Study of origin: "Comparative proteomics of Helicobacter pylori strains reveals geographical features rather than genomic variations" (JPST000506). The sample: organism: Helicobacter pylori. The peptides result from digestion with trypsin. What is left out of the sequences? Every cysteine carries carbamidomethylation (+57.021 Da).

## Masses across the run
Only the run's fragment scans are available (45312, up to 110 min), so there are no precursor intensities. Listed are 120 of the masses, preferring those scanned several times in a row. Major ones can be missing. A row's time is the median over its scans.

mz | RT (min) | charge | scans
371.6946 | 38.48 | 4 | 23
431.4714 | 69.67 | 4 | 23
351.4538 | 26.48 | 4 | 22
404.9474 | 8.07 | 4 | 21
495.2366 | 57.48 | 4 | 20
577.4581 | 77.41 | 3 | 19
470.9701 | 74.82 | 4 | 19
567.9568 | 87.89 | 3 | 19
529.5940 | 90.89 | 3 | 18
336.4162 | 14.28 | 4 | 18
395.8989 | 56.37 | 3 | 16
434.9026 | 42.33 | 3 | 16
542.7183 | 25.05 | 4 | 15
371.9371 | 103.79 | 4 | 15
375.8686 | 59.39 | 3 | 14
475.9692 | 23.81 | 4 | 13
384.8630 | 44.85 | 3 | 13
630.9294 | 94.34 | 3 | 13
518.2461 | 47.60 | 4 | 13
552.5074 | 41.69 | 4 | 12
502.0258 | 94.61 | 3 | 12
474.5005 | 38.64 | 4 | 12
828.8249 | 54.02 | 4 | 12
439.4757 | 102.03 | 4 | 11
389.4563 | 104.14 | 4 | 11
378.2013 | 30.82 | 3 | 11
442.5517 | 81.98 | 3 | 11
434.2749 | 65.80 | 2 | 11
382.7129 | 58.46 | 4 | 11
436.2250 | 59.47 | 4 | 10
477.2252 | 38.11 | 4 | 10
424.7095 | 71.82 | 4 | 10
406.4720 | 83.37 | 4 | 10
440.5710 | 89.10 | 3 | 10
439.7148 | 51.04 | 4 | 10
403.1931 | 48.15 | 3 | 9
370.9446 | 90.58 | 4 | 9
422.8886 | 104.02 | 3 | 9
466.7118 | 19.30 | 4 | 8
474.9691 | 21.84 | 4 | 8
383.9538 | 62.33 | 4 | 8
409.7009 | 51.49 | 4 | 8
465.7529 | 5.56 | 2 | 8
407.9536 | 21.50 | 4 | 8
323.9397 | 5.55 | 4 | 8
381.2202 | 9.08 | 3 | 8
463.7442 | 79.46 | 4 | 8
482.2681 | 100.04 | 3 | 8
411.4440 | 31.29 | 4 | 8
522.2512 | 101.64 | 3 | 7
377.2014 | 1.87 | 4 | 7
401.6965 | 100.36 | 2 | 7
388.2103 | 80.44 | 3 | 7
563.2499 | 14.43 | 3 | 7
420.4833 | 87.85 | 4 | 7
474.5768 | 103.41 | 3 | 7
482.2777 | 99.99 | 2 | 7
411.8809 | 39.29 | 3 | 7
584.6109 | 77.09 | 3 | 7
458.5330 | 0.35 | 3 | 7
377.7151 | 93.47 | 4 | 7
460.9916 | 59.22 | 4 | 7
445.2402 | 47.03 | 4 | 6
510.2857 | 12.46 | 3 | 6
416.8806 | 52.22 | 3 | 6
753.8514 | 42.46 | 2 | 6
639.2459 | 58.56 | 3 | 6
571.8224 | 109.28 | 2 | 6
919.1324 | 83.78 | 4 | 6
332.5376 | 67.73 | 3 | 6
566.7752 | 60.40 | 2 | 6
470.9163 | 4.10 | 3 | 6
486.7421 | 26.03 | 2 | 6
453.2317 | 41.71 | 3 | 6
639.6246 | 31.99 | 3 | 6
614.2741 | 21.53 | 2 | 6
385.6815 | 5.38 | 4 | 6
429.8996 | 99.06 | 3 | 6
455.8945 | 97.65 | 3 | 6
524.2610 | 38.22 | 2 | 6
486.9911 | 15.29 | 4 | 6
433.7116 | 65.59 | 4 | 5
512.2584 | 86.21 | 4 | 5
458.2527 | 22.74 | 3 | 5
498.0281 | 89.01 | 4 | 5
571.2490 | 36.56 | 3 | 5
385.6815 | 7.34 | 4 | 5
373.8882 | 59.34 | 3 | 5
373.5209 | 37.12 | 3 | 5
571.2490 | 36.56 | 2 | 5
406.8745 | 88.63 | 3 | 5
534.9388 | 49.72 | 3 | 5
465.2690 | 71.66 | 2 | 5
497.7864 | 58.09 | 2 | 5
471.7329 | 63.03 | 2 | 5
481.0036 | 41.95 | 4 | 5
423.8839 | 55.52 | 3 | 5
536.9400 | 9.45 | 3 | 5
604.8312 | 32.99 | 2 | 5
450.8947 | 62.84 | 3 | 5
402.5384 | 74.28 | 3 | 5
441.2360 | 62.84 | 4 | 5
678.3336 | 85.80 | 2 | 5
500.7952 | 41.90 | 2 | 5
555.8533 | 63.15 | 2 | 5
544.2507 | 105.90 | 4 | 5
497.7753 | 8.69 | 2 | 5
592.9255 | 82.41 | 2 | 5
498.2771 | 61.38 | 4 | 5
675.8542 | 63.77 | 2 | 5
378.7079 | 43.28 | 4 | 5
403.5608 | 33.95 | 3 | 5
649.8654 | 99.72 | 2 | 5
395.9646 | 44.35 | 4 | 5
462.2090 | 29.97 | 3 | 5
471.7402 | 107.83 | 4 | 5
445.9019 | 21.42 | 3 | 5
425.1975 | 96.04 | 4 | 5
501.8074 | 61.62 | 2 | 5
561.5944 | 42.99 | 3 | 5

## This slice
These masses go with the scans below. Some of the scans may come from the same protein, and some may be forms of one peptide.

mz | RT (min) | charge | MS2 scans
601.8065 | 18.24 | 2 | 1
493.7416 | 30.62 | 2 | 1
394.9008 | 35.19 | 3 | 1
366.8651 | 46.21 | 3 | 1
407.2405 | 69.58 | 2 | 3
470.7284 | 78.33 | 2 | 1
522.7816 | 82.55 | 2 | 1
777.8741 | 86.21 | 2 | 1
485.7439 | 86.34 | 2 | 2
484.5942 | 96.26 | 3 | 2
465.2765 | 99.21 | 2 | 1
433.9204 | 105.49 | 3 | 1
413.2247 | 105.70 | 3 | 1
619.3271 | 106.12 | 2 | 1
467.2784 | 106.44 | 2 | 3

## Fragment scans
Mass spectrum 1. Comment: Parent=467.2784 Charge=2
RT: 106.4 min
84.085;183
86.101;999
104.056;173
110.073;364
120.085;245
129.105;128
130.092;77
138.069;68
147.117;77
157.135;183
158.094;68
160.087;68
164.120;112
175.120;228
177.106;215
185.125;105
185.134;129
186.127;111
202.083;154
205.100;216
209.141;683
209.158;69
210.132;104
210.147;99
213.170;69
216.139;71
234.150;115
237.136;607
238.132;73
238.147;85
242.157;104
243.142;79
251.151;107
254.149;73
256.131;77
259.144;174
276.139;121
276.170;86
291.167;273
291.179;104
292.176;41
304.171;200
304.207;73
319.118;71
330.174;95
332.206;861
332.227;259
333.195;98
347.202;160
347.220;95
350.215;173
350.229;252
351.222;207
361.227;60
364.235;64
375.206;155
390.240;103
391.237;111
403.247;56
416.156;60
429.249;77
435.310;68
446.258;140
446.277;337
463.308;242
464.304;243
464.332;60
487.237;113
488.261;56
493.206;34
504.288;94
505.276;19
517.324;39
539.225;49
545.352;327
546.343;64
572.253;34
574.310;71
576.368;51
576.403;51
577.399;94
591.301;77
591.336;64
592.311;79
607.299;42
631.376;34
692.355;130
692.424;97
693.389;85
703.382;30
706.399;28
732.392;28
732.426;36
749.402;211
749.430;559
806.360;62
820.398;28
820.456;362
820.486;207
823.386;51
Peak assignments: 175.120 [y1]; 276.170 [y2]; 347.202 [y3]; 446.277 [y4]; 749.430 [y7]; 820.456 [y8]; 185.125 [b2]; 158.094 [y1-NH3]; 259.144 [y2-NH3]; 330.174 [y3-NH3]; 429.249 [y4-NH3]; 732.392 [y7-NH3]; 157.135 [a2]
Suggested sequence: IAGFVVATR
ID confidence: 99%
Source protein: NADH-quinone oxidoreductase subunit N (nuoN, A0AAE7TRH1)

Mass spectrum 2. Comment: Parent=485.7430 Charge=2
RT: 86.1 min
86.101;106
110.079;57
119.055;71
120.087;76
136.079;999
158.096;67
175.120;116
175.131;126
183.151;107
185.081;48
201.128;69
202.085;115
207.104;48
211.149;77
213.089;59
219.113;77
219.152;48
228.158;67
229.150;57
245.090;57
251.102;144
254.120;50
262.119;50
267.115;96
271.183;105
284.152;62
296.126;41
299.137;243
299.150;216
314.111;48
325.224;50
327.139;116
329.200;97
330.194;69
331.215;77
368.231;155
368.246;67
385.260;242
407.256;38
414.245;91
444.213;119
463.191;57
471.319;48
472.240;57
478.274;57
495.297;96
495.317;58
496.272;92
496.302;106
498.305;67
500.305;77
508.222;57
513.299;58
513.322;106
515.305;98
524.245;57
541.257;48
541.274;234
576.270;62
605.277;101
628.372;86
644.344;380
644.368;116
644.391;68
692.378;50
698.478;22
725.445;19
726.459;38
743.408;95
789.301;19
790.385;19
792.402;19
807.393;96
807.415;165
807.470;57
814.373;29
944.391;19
Peak assignments: 175.120 [y1]; 385.260 [y3]; 513.322 [y4]; 644.344 [y5]; 807.415 [y6]; 327.139 [b2]; 158.096 [y1-NH3]; 271.183 [y2-NH3]; 368.231 [y3-NH3]; 496.302 [y4-NH3]; 790.385 [y6-NH3]; 299.137 [a2]; 136.079 [immonium Y]
Suggested sequence: YYMQPLR
ID confidence: 98%
Source protein: Probable L-asparaginase (ECC12_03450, A0A438PV41)

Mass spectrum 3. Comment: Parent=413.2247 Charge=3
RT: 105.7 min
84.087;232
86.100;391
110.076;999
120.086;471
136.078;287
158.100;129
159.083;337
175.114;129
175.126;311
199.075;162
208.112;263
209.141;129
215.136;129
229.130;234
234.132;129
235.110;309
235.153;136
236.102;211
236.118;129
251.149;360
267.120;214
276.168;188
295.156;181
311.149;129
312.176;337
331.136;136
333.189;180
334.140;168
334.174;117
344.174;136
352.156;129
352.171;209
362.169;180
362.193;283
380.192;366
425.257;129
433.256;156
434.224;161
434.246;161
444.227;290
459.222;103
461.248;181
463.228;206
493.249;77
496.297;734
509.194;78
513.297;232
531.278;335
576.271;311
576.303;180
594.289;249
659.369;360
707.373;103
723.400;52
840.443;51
Peak assignments: 333.189 [y3]; 380.192 [b3]; 594.289 [b5]; 707.373 [b6]; 229.130 [y2-NH3]; 461.248 [b4-H2O]; 576.271 [b5-H2O]; 215.136 [a2]
Suggested sequence: EIHVDLPTSAR
ID confidence: 90%
Source protein: AMIN domain-containing protein (F7218_00085, A0A7K1NY26)

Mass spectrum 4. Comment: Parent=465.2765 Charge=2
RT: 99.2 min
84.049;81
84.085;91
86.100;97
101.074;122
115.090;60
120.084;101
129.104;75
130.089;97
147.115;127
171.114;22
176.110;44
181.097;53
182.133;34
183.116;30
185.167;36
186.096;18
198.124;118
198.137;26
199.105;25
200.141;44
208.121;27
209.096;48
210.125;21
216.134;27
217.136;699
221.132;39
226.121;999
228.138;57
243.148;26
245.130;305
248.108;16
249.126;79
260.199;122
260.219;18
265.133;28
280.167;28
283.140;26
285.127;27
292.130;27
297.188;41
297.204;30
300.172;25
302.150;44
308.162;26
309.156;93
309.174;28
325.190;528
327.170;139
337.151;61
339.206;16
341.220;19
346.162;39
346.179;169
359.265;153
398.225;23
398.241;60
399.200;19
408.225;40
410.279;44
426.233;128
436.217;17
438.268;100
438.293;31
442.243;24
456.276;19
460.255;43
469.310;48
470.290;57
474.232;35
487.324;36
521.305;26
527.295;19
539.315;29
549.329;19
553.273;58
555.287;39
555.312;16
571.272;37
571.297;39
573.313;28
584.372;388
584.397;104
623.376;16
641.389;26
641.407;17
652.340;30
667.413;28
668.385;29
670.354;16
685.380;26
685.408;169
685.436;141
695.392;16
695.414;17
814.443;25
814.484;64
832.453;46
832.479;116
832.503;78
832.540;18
Peak assignments: 147.115 [y1]; 260.199 [y2]; 359.265 [y3]; 487.324 [y4]; 584.372 [y5]; 685.436 [y6]; 832.503 [y7]; 245.130 [b2]; 346.179 [b3]; 571.297 [b5]; 670.354 [b6]; 129.104 [y1-H2O]; 130.089 [y1-NH3]; 470.290 [y4-NH3]; 667.413 [y6-H2O]; 668.385 [y6-NH3]; 814.484 [y7-H2O]; 553.273 [b5-H2O]; 652.340 [b6-H2O]; 217.136 [a2]; 456.276 [precursor-H2O 2+]; 309.156 [internal TPQ-H2O]; 325.190 [internal PQV]; 327.170 [internal TPQ]; 341.220 [internal QVL]; 120.084 [immonium F]
Suggested sequence: PFTPQVLK
ID confidence: 99%
Source protein: Response regulator (F7218_01385, A0A0J8HCK5)

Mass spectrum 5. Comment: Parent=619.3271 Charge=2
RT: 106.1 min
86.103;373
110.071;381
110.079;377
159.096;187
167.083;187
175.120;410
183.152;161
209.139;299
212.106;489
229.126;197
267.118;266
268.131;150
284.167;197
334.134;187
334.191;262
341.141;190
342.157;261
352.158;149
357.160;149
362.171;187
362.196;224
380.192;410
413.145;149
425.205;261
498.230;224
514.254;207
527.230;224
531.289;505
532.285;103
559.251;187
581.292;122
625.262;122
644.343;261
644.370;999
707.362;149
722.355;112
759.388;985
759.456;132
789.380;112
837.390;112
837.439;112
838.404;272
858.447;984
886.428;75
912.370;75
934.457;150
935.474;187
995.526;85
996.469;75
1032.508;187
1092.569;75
Peak assignments: 175.120 [y1]; 531.289 [y5]; 644.370 [y6]; 759.388 [y7]; 995.526 [y9]; 380.192 [b3]; 707.362 [b6]; 532.285 [b10 2+]; 229.126 [y2-NH3]; 514.254 [y5-NH3]; 352.158 [internal HVD]; 110.071 [immonium H]
Suggested sequence: EIHVDLPTSAR
ID confidence: 99%
Source protein: AMIN domain-containing protein (F7218_00085, A0A7K1NY26)

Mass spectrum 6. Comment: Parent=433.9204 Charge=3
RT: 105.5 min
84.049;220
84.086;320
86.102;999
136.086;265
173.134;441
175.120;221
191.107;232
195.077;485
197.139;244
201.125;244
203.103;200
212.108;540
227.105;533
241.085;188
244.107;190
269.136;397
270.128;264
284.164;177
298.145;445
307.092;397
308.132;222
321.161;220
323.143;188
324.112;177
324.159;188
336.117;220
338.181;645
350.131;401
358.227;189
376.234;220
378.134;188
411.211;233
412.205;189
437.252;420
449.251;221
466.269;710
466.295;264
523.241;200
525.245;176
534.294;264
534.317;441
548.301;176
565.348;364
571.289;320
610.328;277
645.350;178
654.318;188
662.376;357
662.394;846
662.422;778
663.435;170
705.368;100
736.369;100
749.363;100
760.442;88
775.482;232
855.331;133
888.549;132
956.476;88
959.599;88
Peak assignments: 466.269 [y3]; 565.348 [y4]; 662.394 [y5]; 775.482 [y6]; 888.549 [y7]; 959.599 [y8]; 449.251 [y3-NH3]; 195.077 [b2-NH3]; 324.112 [b3-NH3]
Suggested sequence: NPEAILPVYRK
ID confidence: 99%
Source protein: Methionine--tRNA ligase (metG, P56127)

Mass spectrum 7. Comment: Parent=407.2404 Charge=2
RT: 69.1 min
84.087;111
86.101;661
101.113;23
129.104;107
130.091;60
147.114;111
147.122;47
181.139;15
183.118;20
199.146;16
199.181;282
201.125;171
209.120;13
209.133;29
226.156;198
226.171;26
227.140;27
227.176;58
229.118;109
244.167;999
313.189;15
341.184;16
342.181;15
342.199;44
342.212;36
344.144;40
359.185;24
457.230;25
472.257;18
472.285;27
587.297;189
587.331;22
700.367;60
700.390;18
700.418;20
Peak assignments: 147.114 [y1]; 244.167 [y2]; 472.285 [y4]; 587.297 [y5]; 700.390 [y6]; 227.176 [b2]; 342.199 [b3]; 129.104 [y1-H2O]; 226.156 [y2-H2O]; 227.140 [y2-NH3]; 341.184 [y3-H2O]; 342.181 [y6-NH3 2+]; 199.181 [a2]; 201.125 [internal ID-CO]; 229.118 [internal ID]; 344.144 [internal DID]; 457.230 [internal IDID]
Suggested sequence: IIDIDPK
ID confidence: 85%
Other candidates: another sequence or form (15%)
Source protein: Small ribosomal subunit protein bS1 (rpsA, P56008)

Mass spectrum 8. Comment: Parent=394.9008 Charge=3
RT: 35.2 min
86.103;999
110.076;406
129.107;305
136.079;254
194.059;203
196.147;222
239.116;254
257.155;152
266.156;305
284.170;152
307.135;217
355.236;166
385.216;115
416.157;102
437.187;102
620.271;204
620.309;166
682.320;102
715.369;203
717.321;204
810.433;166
Peak assignments: 284.170 [y2]; 385.216 [y3]; 715.369 [y6]; 355.236 [b3]; 810.433 [y7-H2O]
Suggested sequence: IQIITTQTHK
ID confidence: 90%
Source protein: a variant or close relative of Bifunctional protein FolD (folD, P56467)

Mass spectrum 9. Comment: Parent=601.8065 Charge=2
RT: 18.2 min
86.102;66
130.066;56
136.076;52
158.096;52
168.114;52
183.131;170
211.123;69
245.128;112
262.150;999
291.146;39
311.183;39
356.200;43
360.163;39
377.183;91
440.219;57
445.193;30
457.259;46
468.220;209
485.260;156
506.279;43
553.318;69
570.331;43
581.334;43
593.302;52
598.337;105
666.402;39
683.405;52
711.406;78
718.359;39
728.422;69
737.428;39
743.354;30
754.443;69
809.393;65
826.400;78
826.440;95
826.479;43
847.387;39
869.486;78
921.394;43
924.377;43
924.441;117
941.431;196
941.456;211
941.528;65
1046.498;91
Peak assignments: 262.150 [y2]; 377.183 [y3]; 718.359 [y6]; 1046.498 [y9]; 356.200 [b3]; 598.337 [b5]; 711.406 [b6]; 826.440 [b7]; 941.456 [b8]; 245.128 [y2-NH3]; 211.123 [b2-NH3]; 468.220 [b4-NH3]; 809.393 [b7-NH3]; 924.441 [b8-NH3]; 570.331 [a5]; 593.302 [precursor-NH3 2+]
Suggested sequence: RAQELLDDSR
ID confidence: 99%
Source protein: Probable L-asparaginase (ECC12_03450, A0A438PV41)

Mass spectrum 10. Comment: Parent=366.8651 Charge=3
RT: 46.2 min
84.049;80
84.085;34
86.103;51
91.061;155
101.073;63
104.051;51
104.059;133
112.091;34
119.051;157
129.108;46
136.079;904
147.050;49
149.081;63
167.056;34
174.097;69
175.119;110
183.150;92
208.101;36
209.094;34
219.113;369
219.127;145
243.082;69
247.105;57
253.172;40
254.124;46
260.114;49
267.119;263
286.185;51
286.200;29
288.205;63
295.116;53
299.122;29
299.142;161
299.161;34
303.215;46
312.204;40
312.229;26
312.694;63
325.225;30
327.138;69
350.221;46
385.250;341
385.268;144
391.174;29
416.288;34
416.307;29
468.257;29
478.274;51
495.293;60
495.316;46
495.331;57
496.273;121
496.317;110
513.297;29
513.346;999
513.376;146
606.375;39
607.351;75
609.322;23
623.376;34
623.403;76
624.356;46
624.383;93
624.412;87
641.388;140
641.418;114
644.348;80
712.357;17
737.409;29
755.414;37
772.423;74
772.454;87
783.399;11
Compared with scan 2, the neutral mass is about 128.10 Da heavier. Recurring here: that scan's b2. Moved by the same mass: that scan's y1 to 303.215 (y2 here), y4 to 641.418 (y5 here), y5 to 772.454 (y6 here).
Peak assignments: 303.215 [y2]; 513.346 [y4]; 641.418 [y5]; 772.454 [y6]; 468.257 [y7 2+]; 327.138 [b2]; 286.185 [y2-NH3]; 496.317 [y4-NH3]; 624.383 [y5-NH3]; 312.694 [y5-NH3 2+]; 755.414 [y6-NH3]; 299.142 [a2]; 104.051 [immonium M]
Suggested sequence: YYMQPLRK
ID confidence: 98%
Source protein: Probable L-asparaginase (ECC12_03450, A0A438PV41)

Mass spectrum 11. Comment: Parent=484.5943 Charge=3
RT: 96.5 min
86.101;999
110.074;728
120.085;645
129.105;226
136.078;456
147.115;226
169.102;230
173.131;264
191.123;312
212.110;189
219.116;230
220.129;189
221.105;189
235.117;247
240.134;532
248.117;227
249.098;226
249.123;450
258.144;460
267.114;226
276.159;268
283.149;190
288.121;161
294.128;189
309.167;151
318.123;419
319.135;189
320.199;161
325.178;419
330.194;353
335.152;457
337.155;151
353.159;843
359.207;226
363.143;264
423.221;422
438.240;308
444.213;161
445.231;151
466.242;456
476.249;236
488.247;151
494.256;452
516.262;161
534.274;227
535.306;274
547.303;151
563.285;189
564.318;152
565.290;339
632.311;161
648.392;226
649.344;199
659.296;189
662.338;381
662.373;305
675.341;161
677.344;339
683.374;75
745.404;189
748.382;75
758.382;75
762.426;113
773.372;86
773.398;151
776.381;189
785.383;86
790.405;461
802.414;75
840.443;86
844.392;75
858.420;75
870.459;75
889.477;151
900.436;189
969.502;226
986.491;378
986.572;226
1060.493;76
Peak assignments: 147.115 [y1]; 276.159 [y2]; 423.221 [y3]; 212.110 [y3 2+]; 494.256 [y4]; 565.290 [y5]; 283.149 [y5 2+]; 662.338 [y6]; 776.381 [y7]; 889.477 [y8]; 445.231 [y8 2+]; 466.242 [b4]; 563.285 [b5]; 790.405 [b7]; 258.144 [y2-H2O]; 476.249 [y4-H2O]; 758.382 [y7-H2O]; 969.502 [y9-NH3]; 773.398 [b7-NH3]; 870.459 [b8-NH3]; 173.131 [a2]; 438.240 [a4]; 240.134 [internal PAA]
Suggested sequence: LSQHPLNPAAFEK
ID confidence: 99%
Source protein: AMIN domain-containing protein (F7218_00085, A0A7K1NY26)

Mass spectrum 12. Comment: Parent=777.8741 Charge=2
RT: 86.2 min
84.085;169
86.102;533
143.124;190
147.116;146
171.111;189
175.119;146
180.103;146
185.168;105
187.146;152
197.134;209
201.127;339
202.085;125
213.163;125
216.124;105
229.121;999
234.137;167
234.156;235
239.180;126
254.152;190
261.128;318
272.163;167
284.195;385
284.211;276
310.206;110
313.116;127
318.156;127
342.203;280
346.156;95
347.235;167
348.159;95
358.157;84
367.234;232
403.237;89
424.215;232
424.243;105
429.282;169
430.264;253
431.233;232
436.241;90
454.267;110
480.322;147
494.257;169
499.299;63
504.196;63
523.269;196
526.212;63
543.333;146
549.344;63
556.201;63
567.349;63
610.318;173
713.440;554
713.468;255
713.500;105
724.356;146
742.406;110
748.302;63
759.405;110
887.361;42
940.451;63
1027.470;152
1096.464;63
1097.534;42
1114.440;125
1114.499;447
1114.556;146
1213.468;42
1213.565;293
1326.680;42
Peak assignments: 424.215 [y4]; 610.318 [y6]; 724.356 [y7]; 940.451 [y9]; 1027.470 [y10]; 1114.499 [y11]; 1213.565 [y12]; 1326.680 [y13]; 229.121 [b2]; 342.203 [b3]; 201.127 [a2]
Suggested sequence: VEIVSSSENSVGGYK
ID confidence: 99%
Source protein: Peptide chain release factor 1 (prfA, Q9ZMZ0)

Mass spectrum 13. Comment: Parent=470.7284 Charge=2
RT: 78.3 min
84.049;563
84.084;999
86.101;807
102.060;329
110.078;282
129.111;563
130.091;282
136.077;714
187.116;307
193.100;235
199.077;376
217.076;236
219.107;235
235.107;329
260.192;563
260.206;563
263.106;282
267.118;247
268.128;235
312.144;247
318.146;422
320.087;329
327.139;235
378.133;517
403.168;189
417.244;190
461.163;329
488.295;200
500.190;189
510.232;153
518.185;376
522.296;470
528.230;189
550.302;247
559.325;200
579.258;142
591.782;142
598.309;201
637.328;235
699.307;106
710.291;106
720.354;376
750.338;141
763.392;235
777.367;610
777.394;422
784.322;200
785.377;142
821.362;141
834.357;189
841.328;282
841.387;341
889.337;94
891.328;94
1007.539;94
Peak assignments: 260.192 [y2]; 522.296 [y4]; 637.328 [y5]; 841.387 [y7]; 720.354 [y6-CH4SO]
Suggested sequence: VGM(ox)DFDLK
ID confidence: 90%
Source protein: Bifunctional protein FolD (folD, P56467)

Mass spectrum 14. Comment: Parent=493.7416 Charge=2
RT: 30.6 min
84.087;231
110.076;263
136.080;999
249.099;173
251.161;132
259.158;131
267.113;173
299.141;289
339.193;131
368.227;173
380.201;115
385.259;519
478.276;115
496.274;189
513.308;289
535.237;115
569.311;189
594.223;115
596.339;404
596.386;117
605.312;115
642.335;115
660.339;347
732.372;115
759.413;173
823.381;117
Peak assignments: 385.259 [y3]; 513.308 [y4]; 660.339 [y5]; 368.227 [y3-NH3]; 759.413 [y6-CH4SO]; 299.141 [a2]
Suggested sequence: YYM(ox)QPLR
ID confidence: 98%
Source protein: Probable L-asparaginase (ECC12_03450, A0A438PV41)

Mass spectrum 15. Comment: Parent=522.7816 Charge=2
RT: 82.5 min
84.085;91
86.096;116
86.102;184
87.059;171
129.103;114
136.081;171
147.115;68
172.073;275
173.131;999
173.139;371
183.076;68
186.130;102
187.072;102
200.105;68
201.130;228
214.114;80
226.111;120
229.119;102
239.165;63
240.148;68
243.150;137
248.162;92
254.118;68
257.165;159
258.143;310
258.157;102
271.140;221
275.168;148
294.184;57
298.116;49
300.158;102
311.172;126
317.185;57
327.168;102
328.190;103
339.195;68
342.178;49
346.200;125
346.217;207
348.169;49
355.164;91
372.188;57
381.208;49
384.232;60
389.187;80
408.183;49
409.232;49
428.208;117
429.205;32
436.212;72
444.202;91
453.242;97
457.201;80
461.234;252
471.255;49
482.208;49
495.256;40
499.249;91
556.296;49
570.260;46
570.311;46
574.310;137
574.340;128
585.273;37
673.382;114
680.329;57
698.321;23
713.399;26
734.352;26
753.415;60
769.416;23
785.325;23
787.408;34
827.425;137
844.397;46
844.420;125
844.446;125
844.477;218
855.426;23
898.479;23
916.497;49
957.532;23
Peak assignments: 147.115 [y1]; 275.168 [y2]; 461.234 [y4]; 574.310 [y5]; 673.382 [y6]; 844.446 [y8]; 957.532 [y9]; 258.143 [b3]; 372.188 [b4]; 471.255 [b5]; 898.479 [b9]; 129.103 [y1-H2O]; 444.202 [y4-NH3]; 328.190 [y6-H2O 2+]; 769.416 [y7-H2O]; 827.425 [y8-NH3]; 355.164 [b4-NH3]; 453.242 [b5-H2O]; 173.131 [a2]; 271.140 [internal GNV]; 86.096 [immonium L/I]
Suggested sequence: SLGNVLDAQK
ID confidence: 99%
Source protein: Methionine--tRNA ligase (metG, P56127)

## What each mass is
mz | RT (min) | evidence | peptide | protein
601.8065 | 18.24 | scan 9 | RAQELLDDSR | Probable L-asparaginase (A0A438PV41)
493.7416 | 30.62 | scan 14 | YYM(ox)QPLR | Probable L-asparaginase (A0A438PV41)
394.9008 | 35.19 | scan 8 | IQIITTQTHK | a variant or close relative of folD
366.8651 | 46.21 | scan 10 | YYMQPLRK | Probable L-asparaginase (A0A438PV41)
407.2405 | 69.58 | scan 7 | IIDIDPK | rpsA
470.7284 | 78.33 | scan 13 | VGM(ox)DFDLK | folD
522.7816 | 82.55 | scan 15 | SLGNVLDAQK | metG
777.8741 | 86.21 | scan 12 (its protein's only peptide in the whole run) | VEIVSSSENSVGGYK | prfA (rests on one peptide)
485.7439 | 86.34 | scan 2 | YYMQPLR | Probable L-asparaginase (A0A438PV41)
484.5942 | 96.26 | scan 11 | LSQHPLNPAAFEK | AMIN domain-containing protein (A0A7K1NY26)
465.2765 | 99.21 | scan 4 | PFTPQVLK | Response regulator (A0A0J8HCK5)
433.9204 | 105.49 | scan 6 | NPEAILPVYRK | metG
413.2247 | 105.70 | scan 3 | EIHVDLPTSAR | AMIN domain-containing protein (A0A7K1NY26)
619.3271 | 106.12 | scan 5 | EIHVDLPTSAR | AMIN domain-containing protein (A0A7K1NY26)
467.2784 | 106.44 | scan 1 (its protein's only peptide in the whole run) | IAGFVVATR | nuoN (rests on one peptide)

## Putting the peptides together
- Scans 2, 9, 10 and 14: 3 peptides of Probable L-asparaginase (ECC12_03450, A0A438PV41). These scans cover residues 94-103 and 213-220 of its 350 residues.
- Scans 3, 5 and 11: 2 peptides of AMIN domain-containing protein (F7218_00085, A0A7K1NY26). These scans cover residues 47-57 and 92-104 of its 200 residues.
- Scans 6 and 15: 2 peptides of Methionine--tRNA ligase (metG, P56127). These scans cover residues 180-190 and 305-314 of its 650 residues.
- Scans 8 and 13: 2 peptides of Bifunctional protein FolD (folD, P56467) or of its close relatives.